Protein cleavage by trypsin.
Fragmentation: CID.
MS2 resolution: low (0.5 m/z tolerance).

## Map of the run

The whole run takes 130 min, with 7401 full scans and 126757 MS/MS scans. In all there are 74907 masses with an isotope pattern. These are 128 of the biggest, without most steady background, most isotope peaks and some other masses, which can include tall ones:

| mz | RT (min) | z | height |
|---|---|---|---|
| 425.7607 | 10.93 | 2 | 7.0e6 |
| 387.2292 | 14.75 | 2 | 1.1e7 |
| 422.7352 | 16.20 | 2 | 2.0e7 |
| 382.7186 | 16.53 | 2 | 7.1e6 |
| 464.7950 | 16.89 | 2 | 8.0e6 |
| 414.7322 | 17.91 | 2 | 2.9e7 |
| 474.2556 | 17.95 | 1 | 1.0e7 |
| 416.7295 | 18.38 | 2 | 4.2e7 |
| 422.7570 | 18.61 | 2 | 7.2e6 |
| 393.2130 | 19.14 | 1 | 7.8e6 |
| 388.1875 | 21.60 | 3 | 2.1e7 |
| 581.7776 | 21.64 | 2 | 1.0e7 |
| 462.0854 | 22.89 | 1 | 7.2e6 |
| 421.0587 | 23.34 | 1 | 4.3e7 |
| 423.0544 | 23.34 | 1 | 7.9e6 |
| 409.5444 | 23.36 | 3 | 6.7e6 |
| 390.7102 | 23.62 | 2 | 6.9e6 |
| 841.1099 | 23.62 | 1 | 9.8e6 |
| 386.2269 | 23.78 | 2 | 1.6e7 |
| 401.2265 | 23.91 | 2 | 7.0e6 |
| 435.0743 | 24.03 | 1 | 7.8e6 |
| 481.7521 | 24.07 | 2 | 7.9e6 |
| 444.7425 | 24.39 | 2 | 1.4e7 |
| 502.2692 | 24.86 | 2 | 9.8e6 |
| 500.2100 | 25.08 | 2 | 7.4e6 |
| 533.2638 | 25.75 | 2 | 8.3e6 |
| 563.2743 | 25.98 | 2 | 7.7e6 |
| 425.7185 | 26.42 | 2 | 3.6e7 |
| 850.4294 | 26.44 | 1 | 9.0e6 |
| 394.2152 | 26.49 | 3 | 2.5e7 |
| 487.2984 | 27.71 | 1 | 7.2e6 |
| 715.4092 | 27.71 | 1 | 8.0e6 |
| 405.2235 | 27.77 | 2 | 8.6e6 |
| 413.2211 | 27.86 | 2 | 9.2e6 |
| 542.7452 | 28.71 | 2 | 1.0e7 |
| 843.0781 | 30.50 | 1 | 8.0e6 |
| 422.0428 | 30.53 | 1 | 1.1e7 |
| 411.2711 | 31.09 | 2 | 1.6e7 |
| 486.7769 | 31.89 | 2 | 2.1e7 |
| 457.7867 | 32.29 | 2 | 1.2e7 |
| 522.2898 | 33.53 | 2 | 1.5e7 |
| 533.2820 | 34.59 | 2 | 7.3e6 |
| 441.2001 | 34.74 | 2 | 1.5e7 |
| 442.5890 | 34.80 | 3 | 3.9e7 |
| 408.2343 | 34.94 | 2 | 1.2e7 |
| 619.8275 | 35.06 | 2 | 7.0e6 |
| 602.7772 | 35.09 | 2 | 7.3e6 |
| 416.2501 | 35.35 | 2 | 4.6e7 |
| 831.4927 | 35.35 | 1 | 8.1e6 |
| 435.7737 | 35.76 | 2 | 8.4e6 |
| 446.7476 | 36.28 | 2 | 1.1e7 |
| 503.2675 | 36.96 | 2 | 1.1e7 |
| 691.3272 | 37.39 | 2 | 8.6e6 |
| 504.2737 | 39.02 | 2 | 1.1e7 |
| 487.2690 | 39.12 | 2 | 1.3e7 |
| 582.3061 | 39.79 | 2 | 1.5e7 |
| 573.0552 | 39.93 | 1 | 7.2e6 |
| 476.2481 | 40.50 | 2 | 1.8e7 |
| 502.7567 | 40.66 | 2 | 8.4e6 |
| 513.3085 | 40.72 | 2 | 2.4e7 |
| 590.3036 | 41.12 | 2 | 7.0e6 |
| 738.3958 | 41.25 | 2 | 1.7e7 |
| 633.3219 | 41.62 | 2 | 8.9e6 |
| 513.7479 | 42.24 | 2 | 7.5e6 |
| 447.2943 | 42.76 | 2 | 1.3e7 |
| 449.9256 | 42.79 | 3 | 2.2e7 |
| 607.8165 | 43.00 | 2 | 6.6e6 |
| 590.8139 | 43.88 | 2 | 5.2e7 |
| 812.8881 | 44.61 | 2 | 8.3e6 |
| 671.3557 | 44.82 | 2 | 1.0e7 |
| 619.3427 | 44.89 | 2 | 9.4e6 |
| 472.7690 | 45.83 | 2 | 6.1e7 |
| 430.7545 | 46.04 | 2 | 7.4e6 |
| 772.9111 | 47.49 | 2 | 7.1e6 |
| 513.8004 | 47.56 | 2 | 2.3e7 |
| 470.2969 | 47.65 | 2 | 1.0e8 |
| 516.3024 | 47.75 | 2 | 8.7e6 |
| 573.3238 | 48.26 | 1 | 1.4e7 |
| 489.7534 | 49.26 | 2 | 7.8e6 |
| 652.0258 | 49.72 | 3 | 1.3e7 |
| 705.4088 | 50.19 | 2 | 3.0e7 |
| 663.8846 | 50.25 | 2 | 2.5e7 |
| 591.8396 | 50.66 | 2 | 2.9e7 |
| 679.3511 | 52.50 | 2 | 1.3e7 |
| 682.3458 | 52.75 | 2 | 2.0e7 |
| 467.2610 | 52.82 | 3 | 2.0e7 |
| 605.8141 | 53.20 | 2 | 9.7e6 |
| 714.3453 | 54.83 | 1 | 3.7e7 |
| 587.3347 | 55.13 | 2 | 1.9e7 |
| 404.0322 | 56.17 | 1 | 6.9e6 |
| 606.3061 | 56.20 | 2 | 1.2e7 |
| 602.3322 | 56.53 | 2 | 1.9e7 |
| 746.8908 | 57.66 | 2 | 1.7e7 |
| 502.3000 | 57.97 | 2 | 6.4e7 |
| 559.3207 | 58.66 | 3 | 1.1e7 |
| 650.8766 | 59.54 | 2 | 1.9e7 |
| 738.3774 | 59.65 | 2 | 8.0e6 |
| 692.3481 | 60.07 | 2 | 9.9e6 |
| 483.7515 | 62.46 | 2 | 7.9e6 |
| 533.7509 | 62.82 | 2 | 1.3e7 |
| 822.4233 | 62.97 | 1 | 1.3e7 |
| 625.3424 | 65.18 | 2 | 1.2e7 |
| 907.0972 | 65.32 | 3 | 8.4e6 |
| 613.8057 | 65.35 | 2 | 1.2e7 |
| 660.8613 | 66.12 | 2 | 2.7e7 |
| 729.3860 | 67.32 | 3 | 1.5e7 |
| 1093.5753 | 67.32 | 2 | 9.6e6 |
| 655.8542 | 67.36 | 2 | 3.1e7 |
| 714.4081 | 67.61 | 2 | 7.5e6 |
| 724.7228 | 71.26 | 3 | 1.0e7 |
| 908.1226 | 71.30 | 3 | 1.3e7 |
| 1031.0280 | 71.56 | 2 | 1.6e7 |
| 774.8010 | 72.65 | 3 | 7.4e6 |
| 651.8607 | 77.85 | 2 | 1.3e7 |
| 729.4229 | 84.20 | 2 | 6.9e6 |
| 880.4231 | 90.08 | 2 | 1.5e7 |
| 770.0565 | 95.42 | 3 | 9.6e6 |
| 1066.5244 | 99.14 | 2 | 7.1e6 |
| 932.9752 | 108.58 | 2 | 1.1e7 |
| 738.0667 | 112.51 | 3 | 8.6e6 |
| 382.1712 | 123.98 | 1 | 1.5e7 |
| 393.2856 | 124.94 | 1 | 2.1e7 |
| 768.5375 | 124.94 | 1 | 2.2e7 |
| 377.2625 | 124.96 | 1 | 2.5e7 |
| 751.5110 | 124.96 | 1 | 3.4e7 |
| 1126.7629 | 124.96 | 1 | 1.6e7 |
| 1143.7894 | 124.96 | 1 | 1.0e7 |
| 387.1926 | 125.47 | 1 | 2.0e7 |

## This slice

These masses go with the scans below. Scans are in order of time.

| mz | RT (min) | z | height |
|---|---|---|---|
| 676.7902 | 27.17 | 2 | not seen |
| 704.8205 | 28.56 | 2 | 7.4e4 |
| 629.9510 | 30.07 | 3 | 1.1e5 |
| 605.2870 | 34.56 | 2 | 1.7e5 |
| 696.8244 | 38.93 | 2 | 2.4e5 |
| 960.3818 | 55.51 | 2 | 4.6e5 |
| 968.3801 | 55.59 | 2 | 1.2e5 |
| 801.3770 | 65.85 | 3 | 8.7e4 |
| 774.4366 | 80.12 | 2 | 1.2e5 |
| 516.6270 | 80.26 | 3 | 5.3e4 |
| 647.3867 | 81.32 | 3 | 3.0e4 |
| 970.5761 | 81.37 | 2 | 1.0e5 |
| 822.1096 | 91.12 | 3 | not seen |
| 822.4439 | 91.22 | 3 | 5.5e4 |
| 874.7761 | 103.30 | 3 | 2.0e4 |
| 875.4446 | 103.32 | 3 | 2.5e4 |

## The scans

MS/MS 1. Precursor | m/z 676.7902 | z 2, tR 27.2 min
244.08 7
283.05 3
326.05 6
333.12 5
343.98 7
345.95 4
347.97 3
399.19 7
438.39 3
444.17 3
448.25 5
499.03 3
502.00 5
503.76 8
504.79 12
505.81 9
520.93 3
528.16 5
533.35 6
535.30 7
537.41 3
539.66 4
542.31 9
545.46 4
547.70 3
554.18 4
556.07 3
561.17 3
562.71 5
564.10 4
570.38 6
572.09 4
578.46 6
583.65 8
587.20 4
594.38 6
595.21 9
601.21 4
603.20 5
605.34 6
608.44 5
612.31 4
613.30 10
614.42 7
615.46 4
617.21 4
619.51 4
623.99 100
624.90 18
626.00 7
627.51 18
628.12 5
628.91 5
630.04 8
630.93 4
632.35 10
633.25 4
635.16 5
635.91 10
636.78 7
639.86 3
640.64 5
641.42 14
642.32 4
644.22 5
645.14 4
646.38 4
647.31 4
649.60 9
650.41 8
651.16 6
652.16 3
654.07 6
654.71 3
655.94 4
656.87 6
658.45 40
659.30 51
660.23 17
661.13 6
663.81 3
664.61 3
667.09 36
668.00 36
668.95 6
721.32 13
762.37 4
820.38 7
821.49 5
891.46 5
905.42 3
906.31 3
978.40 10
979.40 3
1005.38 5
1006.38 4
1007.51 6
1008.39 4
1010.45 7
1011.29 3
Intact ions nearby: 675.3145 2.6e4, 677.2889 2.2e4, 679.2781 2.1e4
Peaks accounted for:
m/z 448.25: y4
m/z 535.30: y5 +S
m/z 721.32: y7 +AD
m/z 820.38: y8 +V
m/z 891.46: y9 +A
m/z 978.40: y10 +S
m/z 533.35: b6
m/z 632.35: b7 +V
m/z 905.42: b10 +ADS
m/z 444.17: b5-H2O
m/z 821.49: y8 13C
m/z 979.40: y10 13C
Proposed sequence: GEGMSAVADSGESR
Confidence: fairly confident

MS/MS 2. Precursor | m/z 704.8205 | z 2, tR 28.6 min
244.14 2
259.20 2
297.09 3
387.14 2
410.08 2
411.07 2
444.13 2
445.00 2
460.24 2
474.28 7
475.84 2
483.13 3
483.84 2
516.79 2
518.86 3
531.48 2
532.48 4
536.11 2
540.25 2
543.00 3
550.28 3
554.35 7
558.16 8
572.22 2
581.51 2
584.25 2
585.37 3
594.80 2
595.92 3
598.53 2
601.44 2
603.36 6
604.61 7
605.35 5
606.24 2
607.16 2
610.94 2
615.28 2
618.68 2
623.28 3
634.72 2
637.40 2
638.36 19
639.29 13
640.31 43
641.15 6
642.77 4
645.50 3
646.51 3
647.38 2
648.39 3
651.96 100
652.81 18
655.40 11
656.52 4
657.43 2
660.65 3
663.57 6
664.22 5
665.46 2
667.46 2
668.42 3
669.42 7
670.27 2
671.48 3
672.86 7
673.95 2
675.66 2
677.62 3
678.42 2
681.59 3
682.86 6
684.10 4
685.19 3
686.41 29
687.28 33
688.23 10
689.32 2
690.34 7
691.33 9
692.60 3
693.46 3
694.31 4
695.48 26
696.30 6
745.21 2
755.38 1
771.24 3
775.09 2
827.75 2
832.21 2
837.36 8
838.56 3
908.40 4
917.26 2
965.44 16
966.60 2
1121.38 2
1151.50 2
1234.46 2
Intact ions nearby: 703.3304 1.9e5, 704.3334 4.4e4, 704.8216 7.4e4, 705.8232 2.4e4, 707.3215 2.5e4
Peaks accounted for:
m/z 474.28: y4
m/z 603.36: y5 +E
m/z 690.34: y6 +S
m/z 837.36: y7 +M[+15.9949]
m/z 908.40: y8 +A
m/z 965.44: y9 +G
m/z 640.31: y13^2
m/z 572.22: b7
m/z 1121.38: b12
m/z 1234.46: b13 +L
m/z 585.37: y5-H2O
m/z 297.09: b4-H2O
m/z 483.13: b6-H2O
m/z 691.33: a8
m/z 695.48: precursor-H2O^2
m/z 966.60: y9 13C
Proposed sequence: EAGGEGAM[+15.9949]SESVLR
Confidence: confident

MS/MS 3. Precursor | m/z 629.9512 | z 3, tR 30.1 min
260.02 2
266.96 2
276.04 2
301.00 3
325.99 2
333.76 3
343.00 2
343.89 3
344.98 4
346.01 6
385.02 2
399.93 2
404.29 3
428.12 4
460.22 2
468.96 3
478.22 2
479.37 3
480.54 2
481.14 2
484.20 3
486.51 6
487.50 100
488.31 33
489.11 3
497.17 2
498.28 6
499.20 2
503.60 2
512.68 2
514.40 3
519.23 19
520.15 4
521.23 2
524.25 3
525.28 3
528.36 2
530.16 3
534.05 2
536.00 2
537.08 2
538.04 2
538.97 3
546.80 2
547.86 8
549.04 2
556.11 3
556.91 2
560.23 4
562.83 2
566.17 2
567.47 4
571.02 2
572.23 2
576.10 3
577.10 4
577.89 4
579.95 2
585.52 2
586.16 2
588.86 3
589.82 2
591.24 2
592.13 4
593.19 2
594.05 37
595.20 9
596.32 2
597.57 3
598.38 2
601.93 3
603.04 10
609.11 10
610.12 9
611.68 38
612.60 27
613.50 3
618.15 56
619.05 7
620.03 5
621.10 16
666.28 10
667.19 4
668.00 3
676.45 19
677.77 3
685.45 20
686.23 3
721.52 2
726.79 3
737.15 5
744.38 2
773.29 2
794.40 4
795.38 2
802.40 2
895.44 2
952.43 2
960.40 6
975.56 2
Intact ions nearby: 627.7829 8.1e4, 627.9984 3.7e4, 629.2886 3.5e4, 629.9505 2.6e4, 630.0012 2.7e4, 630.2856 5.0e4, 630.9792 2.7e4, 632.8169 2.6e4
Peaks accounted for:
m/z 519.23: y4
m/z 666.28: y5 +F
m/z 794.40: y7 +GA
m/z 895.44: y8 +T
m/z 952.43: y9 +G
m/z 547.86: b11^2
m/z 611.68: b13^2 +GA
m/z 685.45: b14^2 +F
m/z 603.04: b13-H2O^2
m/z 676.45: b14-H2O^2
m/z 520.15: y4 13C
m/z 667.19: y5 13C
m/z 795.38: y7 13C
Proposed sequence: EHGVQEGQAGTGAFPSC[+57.0215]R
Confidence: confident

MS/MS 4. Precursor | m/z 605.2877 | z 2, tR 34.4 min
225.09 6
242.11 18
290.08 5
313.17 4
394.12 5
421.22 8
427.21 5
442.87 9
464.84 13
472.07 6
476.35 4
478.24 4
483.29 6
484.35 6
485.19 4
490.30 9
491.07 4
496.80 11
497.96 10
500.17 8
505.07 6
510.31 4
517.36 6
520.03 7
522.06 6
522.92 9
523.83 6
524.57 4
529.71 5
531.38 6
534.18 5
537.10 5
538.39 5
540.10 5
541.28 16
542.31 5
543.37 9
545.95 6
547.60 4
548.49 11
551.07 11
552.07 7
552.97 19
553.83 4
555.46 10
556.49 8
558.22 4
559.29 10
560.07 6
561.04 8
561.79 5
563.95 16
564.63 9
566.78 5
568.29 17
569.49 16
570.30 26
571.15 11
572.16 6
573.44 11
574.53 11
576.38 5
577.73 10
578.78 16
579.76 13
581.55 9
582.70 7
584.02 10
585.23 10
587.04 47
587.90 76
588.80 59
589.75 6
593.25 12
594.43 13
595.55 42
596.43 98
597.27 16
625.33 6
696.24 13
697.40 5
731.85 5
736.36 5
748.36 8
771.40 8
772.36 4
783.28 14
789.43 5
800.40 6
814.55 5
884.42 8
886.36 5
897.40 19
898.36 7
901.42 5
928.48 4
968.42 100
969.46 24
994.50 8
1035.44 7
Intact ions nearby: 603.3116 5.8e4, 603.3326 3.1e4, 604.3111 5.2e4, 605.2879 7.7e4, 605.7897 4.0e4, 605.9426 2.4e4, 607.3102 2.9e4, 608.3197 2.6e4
Peaks accounted for:
m/z 290.08: y2 +DR
m/z 421.22: y3 +M
m/z 568.29: y4 +F
m/z 696.24: y5 +Q
m/z 783.28: y6 +S
m/z 897.40: y7 +N
m/z 968.42: y8 +A
m/z 242.11: b2 +LQ
m/z 313.17: b3 +A
m/z 427.21: b4 +N
m/z 789.43: b7 +SQF
m/z 1035.44: b9 +MD
m/z 225.09: b2-NH3
m/z 625.33: b6-NH3
m/z 771.40: b7-H2O
m/z 596.43: precursor-H2O^2
m/z 697.40: y5 13C
m/z 898.36: y7 13C
m/z 969.46: y8 13C
Proposed sequence: LQANSQFMDR
Confidence: confident

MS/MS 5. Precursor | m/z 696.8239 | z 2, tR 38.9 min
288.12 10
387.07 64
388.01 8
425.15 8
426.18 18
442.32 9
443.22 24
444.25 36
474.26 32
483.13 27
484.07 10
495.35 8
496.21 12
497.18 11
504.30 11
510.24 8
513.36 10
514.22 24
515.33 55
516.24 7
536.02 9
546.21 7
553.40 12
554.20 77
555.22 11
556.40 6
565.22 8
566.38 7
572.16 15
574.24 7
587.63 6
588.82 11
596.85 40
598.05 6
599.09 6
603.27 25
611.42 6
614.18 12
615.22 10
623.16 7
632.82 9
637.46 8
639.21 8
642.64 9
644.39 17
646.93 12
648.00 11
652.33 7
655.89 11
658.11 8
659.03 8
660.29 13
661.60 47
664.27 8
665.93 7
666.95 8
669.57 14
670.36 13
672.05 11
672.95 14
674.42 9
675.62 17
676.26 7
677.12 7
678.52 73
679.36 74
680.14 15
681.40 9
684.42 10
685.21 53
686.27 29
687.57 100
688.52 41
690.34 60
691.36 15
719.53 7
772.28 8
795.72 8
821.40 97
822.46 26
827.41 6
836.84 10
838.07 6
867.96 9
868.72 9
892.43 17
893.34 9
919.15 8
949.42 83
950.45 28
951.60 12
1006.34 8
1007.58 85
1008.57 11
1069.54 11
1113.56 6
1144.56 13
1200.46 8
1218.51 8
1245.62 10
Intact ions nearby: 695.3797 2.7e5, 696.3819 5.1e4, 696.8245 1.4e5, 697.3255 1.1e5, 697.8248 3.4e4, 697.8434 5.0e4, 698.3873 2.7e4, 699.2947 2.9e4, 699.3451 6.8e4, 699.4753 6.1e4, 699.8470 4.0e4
Against scan 2, this peptide measures about 15.99 Da lighter. The peaks in common include that scan's b7, y4, y5 and y6. Moved by the same mass: scan 2's b13 to 1218.51, y7 to 821.40, y8 to 892.43, y9 to 949.42.
Peaks accounted for:
m/z 288.12: y2 +LR
m/z 387.07: y3 +V
m/z 474.26: y4 +S
m/z 603.27: y5 +E
m/z 690.34: y6 +S
m/z 821.40: y7 +M
m/z 892.43: y8 +A
m/z 949.42: y9 +G
m/z 596.85: y12^2 +GGE
m/z 444.25: b5
m/z 572.16: b7 +GA
m/z 1006.34: b11
m/z 1218.51: b13 +VL
m/z 426.18: b5-H2O
m/z 483.13: b6-H2O
m/z 554.20: b7-H2O
m/z 685.21: b8-H2O
m/z 772.28: b9-H2O
m/z 1200.46: b13-H2O
m/z 687.57: precursor-H2O^2
m/z 388.01: y3 13C
m/z 484.07: b6-H2O 13C
m/z 555.22: b7-H2O 13C
m/z 686.27: b8-H2O 13C
m/z 691.36: y6 13C
m/z 822.46: y7 13C
m/z 893.34: y8 13C
m/z 950.45: y9 13C
Proposed sequence: EAGGEGAMSESVLR
Confidence: confident

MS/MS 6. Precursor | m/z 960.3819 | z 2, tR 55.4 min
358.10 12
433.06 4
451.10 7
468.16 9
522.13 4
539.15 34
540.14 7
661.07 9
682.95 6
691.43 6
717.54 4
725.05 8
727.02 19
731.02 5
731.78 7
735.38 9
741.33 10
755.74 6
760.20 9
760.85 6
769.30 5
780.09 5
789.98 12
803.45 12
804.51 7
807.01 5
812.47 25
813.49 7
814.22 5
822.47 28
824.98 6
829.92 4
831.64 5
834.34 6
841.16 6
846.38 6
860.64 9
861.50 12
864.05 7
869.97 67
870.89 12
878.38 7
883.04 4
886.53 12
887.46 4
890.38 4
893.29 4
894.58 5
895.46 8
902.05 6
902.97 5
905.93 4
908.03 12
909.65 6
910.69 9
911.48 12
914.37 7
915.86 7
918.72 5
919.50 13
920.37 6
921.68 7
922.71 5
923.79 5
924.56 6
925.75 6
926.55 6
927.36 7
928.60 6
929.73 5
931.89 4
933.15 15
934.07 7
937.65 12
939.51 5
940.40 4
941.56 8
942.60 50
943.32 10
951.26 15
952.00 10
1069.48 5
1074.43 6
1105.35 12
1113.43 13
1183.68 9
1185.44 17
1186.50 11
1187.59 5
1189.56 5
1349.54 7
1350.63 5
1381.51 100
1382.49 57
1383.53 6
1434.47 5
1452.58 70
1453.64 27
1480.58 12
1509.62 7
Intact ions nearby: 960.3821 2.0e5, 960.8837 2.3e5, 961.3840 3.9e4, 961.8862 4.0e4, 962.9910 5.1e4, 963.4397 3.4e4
Peaks accounted for:
m/z 468.16: y4
m/z 539.15: y5 +A
m/z 735.38: y7 +PV
m/z 1074.43: y10 +DHS
m/z 1189.56: y11 +D
m/z 1349.54: y12 +C[+57.0215]
m/z 1480.58: y13 +M
m/z 846.38: b6
m/z 1185.44: b9 +DHS
m/z 1381.51: b11 +PV
m/z 1452.58: b12 +A
m/z 727.02: b12^2
m/z 1509.62: b13 +G
m/z 812.47: b14^2 +N
m/z 451.10: y4-NH3
m/z 943.32: b7-H2O
m/z 822.47: y14^2 or y8
m/z 869.97: b15^2 or y15-H2O^2
m/z 951.26: precursor-H2O^2
m/z 540.14: y5 13C
m/z 1186.50: b9 13C
m/z 1350.63: y12 13C
m/z 1382.49: b11 13C
m/z 1453.64: b12 13C
Proposed sequence: YLYMC[+57.0215]DDHSPVAGNDY
Confidence: confident

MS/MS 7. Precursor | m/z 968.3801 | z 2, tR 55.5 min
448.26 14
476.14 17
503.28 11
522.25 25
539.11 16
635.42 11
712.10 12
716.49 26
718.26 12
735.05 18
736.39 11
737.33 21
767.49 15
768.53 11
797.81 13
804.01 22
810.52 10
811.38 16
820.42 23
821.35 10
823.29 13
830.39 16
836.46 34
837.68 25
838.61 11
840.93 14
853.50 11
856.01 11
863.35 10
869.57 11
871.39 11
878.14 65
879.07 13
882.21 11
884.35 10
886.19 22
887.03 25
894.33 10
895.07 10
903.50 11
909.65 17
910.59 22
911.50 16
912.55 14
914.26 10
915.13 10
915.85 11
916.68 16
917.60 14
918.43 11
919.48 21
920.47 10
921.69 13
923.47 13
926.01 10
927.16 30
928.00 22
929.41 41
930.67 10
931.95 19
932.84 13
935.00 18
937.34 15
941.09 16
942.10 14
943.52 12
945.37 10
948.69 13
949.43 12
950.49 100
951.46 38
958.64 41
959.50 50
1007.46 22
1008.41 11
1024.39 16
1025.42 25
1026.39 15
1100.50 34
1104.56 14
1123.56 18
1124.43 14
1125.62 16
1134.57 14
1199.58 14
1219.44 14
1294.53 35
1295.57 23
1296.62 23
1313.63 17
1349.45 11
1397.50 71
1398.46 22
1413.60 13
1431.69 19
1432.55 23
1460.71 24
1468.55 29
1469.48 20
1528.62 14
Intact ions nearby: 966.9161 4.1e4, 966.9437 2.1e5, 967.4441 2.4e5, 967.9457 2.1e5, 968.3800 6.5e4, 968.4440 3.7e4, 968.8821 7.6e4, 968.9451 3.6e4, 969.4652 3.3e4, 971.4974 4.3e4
Compared with scan 6, this peptide measures about 16.00 Da heavier. Shared peaks include scan 6's y5 and y12. Shifted by that mass: that scan's b11 to 1397.50, b12 to 1468.55.
Peaks accounted for:
m/z 539.11: y5
m/z 1349.45: y12
m/z 830.39: y14^2 +YM[+15.9949]
m/z 887.03: y15^2 +L
m/z 1397.50: b11
m/z 1468.55: b12 +A
m/z 718.26: y7-NH3
m/z 878.14: b15^2 or y15-H2O^2
m/z 1398.46: b11 13C
m/z 1469.48: b12 13C
Proposed sequence: YLYM[+15.9949]C[+57.0215]DDHSPVAGNDY
Confidence: confident

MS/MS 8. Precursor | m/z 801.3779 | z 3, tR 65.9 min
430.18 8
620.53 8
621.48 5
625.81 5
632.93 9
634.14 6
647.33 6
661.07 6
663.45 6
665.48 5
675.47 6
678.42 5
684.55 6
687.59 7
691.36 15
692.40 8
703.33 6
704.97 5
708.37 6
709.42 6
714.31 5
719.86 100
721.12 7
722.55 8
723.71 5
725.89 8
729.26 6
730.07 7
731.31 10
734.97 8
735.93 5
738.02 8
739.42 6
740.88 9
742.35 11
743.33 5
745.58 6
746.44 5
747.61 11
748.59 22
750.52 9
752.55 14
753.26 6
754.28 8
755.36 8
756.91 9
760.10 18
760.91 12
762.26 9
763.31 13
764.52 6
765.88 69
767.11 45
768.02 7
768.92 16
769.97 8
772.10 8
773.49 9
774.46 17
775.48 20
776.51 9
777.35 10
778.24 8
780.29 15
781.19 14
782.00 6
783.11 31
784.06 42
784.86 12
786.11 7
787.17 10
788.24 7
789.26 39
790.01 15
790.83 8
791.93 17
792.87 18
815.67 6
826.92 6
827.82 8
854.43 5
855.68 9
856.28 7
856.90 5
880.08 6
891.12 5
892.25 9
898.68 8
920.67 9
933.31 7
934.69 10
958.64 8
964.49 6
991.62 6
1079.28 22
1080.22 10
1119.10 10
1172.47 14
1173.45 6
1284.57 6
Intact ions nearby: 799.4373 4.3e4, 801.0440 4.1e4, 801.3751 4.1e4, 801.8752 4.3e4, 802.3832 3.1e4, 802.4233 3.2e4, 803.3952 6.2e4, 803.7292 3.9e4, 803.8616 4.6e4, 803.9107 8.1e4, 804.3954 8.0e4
Peaks accounted for:
m/z 691.36: y7
m/z 762.26: y8 +A
m/z 784.06: y16^2
m/z 964.49: y20^2
m/z 763.31: b16^2
m/z 729.26: b8-H2O
m/z 725.89: b15-H2O^2
m/z 1119.10: b24-H2O^2
m/z 692.40: y7 13C
Proposed sequence: SGSELDGTSPFGYGLGNAASDVTAK with an M+1 precursor
Confidence: fairly confident

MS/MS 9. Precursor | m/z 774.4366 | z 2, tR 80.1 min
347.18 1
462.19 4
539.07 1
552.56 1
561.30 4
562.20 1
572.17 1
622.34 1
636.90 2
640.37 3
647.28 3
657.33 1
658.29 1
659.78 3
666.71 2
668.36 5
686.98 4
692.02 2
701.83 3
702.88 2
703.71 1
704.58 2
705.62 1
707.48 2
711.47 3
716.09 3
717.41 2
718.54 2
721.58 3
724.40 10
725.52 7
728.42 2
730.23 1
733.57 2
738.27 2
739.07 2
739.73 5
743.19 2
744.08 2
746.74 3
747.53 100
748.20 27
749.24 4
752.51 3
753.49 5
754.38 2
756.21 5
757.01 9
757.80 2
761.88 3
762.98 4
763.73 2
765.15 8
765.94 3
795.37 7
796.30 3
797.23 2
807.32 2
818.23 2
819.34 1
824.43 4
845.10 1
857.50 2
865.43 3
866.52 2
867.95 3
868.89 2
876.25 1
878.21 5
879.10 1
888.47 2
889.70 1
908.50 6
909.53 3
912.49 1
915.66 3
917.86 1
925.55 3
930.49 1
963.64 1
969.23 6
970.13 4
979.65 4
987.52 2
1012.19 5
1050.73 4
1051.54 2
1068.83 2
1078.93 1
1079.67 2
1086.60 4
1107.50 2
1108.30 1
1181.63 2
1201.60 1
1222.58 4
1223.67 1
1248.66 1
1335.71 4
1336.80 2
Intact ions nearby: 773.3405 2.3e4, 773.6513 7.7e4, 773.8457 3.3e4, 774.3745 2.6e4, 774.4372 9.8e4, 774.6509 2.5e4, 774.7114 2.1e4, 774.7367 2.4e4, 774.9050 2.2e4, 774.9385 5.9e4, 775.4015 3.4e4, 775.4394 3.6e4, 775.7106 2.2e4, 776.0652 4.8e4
Peaks accounted for:
m/z 462.19: y4
m/z 561.30: y5 +V
m/z 724.40: y6 +Y
m/z 795.37: y7 +A
m/z 908.50: y8 +L
m/z 979.65: y9 +A
m/z 1222.58: y11 +DQ
m/z 1335.71: y12 +I
m/z 668.36: y12^2
m/z 640.37: b6
m/z 753.49: b7 +L
m/z 824.43: b8 +A
m/z 987.52: b9 +Y
m/z 1086.60: b10 +V
m/z 562.20: y5 13C
m/z 754.38: b7 13C
m/z 796.30: y7 13C
m/z 909.53: y8 13C
m/z 1223.67: y11 13C
m/z 1336.80: y12 13C
Proposed sequence: IVIDQALAYVDSLK
Confidence: confident

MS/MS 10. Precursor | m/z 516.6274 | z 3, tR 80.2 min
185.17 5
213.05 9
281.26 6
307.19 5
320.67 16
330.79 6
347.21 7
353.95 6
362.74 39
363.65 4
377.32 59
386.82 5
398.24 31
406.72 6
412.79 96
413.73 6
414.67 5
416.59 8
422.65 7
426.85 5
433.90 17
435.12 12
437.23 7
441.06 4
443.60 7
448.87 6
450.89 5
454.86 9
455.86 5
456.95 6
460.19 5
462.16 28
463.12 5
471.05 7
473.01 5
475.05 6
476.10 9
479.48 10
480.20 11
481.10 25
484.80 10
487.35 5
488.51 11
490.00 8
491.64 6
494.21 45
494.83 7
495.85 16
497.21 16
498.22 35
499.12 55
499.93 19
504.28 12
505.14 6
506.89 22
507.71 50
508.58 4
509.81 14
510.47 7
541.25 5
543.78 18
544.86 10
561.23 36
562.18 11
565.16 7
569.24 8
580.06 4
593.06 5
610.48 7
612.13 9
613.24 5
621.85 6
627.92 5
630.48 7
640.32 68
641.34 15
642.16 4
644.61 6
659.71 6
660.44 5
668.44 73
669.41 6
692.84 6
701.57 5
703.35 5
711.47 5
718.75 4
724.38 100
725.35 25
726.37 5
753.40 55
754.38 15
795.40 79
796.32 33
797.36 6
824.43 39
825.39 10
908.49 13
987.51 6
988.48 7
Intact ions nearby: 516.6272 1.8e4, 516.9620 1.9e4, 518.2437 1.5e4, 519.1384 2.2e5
The same neutral mass as scan 9, in a different charge state and at about the same time. The peaks in common include scan 9's b8, b9, y4, y5, y6, y7, y8 and y12^2.
Peaks accounted for:
m/z 347.21: y3 +SLK
m/z 462.16: y4 +D
m/z 561.23: y5 +V
m/z 724.38: y6 +Y
m/z 362.74: y6^2
m/z 795.40: y7 +A
m/z 398.24: y7^2
m/z 908.49: y8 +L
m/z 454.86: y8^2
m/z 612.13: y11^2 +DQA
m/z 668.44: y12^2 +I
m/z 213.05: b2 +IV
m/z 569.24: b5 +IDQ
m/z 640.32: b6 +A
m/z 320.67: b6^2
m/z 753.40: b7 +L
m/z 377.32: b7^2
m/z 824.43: b8 +A
m/z 412.79: b8^2
m/z 987.51: b9 +Y
m/z 494.21: b9^2
m/z 543.78: b10^2 +V
m/z 185.17: a2
m/z 463.12: y4 13C
m/z 562.18: y5 13C
m/z 641.34: b6 13C
m/z 725.35: y6 13C
m/z 754.38: b7 13C
m/z 796.32: y7 13C
m/z 825.39: b8 13C
Proposed sequence: IVIDQALAYVDSLK
Confidence: confident

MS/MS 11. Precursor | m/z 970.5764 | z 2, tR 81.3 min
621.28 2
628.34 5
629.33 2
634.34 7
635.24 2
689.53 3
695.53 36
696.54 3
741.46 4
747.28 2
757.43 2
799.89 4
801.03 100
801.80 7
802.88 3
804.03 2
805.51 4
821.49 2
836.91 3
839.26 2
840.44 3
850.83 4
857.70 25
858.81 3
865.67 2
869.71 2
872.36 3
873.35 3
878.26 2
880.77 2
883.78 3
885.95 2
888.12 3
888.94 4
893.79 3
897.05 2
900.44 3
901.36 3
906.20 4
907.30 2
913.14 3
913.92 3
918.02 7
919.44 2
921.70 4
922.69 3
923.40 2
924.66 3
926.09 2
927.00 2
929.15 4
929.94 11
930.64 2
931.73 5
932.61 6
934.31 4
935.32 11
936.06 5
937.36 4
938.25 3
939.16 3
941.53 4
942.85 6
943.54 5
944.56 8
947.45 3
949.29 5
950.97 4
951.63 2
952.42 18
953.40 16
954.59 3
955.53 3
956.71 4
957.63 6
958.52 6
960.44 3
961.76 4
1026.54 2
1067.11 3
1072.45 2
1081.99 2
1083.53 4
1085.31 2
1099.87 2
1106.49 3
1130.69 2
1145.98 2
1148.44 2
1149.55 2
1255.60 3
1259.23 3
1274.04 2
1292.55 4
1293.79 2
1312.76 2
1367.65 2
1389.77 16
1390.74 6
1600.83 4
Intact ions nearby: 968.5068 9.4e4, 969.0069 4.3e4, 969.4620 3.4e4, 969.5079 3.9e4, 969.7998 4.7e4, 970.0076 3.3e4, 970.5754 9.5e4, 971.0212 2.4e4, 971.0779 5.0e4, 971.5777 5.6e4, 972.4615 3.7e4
Peaks accounted for:
m/z 628.34: y6
m/z 741.46: y7 +L
m/z 1389.77: y13
m/z 695.53: y13^2
m/z 1600.83: y15 +PN
m/z 801.03: y15^2
m/z 857.70: y16^2 +L
m/z 1312.76: b12
m/z 840.44: b8-H2O
m/z 955.53: b9-H2O
m/z 629.33: y6 13C
m/z 1390.74: y13 13C
Proposed sequence: ILLPNPPIDPELPAISIK
Confidence: fairly confident

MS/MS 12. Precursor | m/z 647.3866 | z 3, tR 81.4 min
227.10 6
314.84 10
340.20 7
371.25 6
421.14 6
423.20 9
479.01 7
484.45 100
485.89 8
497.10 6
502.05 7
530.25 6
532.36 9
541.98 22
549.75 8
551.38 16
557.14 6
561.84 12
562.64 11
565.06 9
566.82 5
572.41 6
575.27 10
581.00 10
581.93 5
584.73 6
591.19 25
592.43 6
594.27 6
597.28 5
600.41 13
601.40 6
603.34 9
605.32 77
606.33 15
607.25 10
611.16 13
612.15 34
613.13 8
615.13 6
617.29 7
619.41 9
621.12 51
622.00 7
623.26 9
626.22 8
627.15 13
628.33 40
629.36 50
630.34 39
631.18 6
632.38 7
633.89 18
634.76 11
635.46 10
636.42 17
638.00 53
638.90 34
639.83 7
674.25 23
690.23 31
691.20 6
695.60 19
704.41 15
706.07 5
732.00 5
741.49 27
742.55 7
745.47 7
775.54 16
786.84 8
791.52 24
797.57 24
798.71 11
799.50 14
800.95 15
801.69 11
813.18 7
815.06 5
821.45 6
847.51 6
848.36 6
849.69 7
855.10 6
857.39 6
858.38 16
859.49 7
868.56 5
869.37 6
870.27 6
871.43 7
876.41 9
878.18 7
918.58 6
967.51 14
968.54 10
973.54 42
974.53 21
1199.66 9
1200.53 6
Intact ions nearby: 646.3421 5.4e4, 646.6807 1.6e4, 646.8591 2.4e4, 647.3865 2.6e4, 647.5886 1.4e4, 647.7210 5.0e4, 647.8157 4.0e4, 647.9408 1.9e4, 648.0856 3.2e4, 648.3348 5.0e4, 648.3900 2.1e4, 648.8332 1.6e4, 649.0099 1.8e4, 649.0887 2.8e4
Same neutral mass as scan 11, at another charge and at about the same time. Shared peaks include that scan's y6, y7, y13^2, y15^2 and y16^2.
Peaks accounted for:
m/z 628.33: y6
m/z 314.84: y6^2
m/z 741.49: y7 +L
m/z 371.25: y7^2
m/z 967.51: y9 +PE
m/z 484.45: y9^2
m/z 541.98: y10^2 +D
m/z 695.60: y13^2 +PPI
m/z 800.95: y15^2 +PN
m/z 857.39: y16^2 +L
m/z 227.10: b2 +IL
m/z 340.20: b3 +L
m/z 551.38: b5 +PN
m/z 745.47: b7 +PP
m/z 858.38: b8 +I
m/z 973.54: b9 +D
m/z 1199.66: b11 +PE
m/z 600.41: b11^2
m/z 797.57: b15^2
m/z 638.00: y12-H2O^2
m/z 742.55: y7 13C
m/z 859.49: b8 13C
m/z 968.54: y9 13C
m/z 974.53: b9 13C
m/z 1200.53: b11 13C
Proposed sequence: ILLPNPPIDPELPAISIK
Confidence: confident

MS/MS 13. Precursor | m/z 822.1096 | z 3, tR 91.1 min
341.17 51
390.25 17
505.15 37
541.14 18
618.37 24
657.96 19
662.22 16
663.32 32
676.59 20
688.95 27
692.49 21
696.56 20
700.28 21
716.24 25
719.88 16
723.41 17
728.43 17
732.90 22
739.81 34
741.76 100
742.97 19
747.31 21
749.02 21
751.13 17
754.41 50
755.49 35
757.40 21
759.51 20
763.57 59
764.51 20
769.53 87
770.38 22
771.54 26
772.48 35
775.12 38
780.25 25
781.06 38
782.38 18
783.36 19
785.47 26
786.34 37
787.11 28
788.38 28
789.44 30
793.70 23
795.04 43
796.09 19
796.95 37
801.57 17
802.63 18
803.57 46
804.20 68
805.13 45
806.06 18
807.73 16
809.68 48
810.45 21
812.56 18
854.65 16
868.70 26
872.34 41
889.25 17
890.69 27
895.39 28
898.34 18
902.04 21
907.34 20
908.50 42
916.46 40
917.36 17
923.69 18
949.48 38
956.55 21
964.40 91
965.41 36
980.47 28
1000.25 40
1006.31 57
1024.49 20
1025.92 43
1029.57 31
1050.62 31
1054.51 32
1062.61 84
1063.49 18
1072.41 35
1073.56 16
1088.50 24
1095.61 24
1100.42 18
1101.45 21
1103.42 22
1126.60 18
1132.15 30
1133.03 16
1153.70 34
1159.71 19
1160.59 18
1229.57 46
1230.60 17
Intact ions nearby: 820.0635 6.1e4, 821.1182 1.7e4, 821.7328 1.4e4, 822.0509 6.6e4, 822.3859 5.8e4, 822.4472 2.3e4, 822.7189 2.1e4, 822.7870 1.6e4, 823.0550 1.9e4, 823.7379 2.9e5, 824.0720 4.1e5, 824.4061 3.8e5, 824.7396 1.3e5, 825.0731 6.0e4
Peaks accounted for:
m/z 341.17: y3 +PPK
m/z 723.41: y7
m/z 908.50: y10 +GAG
m/z 618.37: y13^2 +PVM
m/z 775.12: y16^2 +IAE
m/z 916.46: b9
m/z 1029.57: b10 +I
m/z 1229.57: b12 +AE
m/z 949.48: b20^2
m/z 1006.31: b21^2 +I
m/z 1062.61: b22^2 +L
m/z 917.36: b9 13C
m/z 1230.60: b12 13C
Proposed sequence: EGPETIAAFIAEPVMGAGGVILPPK
Confidence: tentative
Could also be: EGPETIAAFIAEPVMGAGGVIIPPK (doubtful)

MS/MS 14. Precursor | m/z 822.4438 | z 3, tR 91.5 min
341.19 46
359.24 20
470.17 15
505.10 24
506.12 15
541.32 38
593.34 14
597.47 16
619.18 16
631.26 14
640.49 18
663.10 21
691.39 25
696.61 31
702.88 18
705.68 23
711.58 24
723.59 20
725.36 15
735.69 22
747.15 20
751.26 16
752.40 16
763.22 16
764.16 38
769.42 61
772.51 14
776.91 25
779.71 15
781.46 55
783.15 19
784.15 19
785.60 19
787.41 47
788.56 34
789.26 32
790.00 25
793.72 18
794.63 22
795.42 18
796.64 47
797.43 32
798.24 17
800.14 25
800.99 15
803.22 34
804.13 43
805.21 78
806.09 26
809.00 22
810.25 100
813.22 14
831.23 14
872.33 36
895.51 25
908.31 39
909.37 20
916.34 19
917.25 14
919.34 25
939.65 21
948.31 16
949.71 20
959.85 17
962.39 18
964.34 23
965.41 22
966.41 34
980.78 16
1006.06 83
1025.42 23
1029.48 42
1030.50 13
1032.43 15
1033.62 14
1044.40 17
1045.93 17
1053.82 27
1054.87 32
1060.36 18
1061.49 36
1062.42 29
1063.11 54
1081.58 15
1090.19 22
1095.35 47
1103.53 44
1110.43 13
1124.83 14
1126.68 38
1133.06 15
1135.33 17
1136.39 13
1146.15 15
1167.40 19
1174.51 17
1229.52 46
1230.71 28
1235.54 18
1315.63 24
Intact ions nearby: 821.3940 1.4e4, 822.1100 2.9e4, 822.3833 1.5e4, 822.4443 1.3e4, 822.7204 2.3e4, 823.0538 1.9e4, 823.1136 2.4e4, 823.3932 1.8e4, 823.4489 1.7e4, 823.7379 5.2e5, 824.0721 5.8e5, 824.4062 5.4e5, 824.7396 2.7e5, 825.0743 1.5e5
Peaks accounted for:
m/z 341.19: y3 +PPK
m/z 769.42: b8
m/z 916.34: b9 +F
m/z 1029.48: b10 +I
m/z 1229.52: b12 +AE
m/z 949.71: b20^2
m/z 1006.06: b21^2 +I
m/z 917.25: b9 13C
m/z 1030.50: b10 13C
m/z 1230.71: b12 13C
Proposed sequence: EGPETIAAFIAEPVMGAGGVILPPK with an M+1 precursor
Confidence: leaning

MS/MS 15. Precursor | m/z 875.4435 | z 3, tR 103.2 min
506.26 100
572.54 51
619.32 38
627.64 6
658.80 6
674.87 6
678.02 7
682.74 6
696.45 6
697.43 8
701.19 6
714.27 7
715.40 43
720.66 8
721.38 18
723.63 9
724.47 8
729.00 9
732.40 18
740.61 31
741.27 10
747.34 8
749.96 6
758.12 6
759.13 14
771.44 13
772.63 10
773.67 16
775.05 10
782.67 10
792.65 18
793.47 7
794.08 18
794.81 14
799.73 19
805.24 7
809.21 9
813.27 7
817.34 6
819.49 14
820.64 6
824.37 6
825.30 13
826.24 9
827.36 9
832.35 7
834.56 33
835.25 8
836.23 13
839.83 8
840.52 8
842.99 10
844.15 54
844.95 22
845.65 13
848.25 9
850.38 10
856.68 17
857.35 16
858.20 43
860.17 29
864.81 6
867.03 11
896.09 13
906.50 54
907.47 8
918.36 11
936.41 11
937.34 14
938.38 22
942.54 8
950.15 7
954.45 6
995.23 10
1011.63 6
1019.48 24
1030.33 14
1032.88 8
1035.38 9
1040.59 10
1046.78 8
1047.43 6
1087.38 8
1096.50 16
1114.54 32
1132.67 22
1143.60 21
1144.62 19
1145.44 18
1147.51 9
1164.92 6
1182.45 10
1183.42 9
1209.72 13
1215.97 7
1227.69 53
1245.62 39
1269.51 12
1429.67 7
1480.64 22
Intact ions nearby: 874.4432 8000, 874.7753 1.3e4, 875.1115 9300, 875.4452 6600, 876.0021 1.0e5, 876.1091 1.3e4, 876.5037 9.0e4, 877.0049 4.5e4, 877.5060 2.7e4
Peaks accounted for:
m/z 771.44: y7
m/z 1047.43: y9 +FQ[+0.9840]
m/z 678.02: y12^2 +PIP
m/z 721.38: y13^2 +S
m/z 794.81: y14^2 +F
m/z 844.15: y15^2 +V
m/z 938.38: y17^2 +GM
m/z 995.23: y18^2 +L
m/z 805.24: b8
m/z 936.41: b9 +M
m/z 1035.38: b10 +V
m/z 1182.45: b11 +F
m/z 1269.51: b12 +S
m/z 740.61: b14^2 +PI
m/z 674.87: b13-H2O^2
m/z 1183.42: b11 13C
Proposed sequence: EAYGDVLGMVFSPIPFQ[+0.9840]PDDLLAK with an M+1 precursor
Confidence: doubtful
Could also be: EAYGDVLGMVFSPIPFQPDDLLAK with an M+2 precursor (doubtful)

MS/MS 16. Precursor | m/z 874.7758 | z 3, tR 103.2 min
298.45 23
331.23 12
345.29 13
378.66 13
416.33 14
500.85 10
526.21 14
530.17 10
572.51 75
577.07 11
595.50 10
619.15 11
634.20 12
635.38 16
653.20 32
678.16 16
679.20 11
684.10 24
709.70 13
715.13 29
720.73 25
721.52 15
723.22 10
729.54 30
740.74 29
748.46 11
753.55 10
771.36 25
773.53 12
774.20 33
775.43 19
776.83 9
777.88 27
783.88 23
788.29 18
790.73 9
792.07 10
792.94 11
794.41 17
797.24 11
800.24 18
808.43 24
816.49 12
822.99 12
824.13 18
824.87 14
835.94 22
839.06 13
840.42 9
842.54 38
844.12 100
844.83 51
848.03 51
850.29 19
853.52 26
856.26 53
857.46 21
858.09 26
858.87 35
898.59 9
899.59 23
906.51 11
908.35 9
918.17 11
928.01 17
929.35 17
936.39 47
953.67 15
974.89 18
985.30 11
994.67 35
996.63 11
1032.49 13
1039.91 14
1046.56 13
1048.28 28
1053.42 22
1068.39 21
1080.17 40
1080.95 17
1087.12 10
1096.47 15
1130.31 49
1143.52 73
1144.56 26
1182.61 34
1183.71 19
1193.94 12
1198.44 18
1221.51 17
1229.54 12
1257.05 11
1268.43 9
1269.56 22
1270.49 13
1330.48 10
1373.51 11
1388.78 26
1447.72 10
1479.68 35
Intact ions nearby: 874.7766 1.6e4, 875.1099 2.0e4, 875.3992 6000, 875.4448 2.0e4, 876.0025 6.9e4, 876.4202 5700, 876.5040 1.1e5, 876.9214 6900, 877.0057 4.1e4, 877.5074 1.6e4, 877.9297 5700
Peaks accounted for:
m/z 331.23: y3 +LAK
m/z 771.36: y7
m/z 899.59: y8 +Q
m/z 1046.56: y9 +F
m/z 1143.52: y10 +P
m/z 572.51: y10^2
m/z 794.41: y14^2
m/z 844.12: y15^2 +V
m/z 994.67: y18^2 +LGM
m/z 1130.31: y21^2 +GDV
m/z 748.46: b7
m/z 936.39: b9 +GM
m/z 1182.61: b11 +VF
m/z 1269.56: b12 +S
m/z 684.10: b13^2 +P
m/z 1479.68: b14 +I
m/z 974.89: b18^2
m/z 1032.49: b19^2 +D
m/z 635.38: b12^2 or b6
m/z 1144.56: y10 13C
m/z 1183.71: b11 13C
m/z 1270.49: b12 13C
Proposed sequence: EAYGDVLGMVFSPIPFQPDDLLAK
Confidence: confident

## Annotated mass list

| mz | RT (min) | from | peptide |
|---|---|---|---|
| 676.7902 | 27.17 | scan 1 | GEGMSAVADSGESR |
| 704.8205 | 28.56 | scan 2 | EAGGEGAM[+15.9949]SESVLR |
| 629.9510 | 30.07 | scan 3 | EHGVQEGQAGTGAFPSC[+57.0215]R |
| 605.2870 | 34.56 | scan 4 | LQANSQFMDR |
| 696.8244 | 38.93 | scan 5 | EAGGEGAMSESVLR |
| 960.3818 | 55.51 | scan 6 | YLYMC[+57.0215]DDHSPVAGNDY |
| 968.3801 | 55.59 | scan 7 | YLYM[+15.9949]C[+57.0215]DDHSPVAGNDY |
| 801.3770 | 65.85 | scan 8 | SGSELDGTSPFGYGLGNAASDVTAK with an M+1 precursor |
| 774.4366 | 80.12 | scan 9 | IVIDQALAYVDSLK |
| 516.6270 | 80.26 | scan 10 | IVIDQALAYVDSLK |
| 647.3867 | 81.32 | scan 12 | ILLPNPPIDPELPAISIK |
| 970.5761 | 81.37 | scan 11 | ILLPNPPIDPELPAISIK |
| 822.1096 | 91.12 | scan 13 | EGPETIAAFIAEPVMGAGGVILPPK (I or L uncertain) |
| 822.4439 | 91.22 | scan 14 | EGPETIAAFIAEPVMGAGGVILPPK with an M+1 precursor (uncertain) |
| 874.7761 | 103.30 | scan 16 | EAYGDVLGMVFSPIPFQPDDLLAK |
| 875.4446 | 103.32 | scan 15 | EAYGDVLGMVFSPIPFQ[+0.9840]PDDLLAK with an M+1 precursor (only a guess) |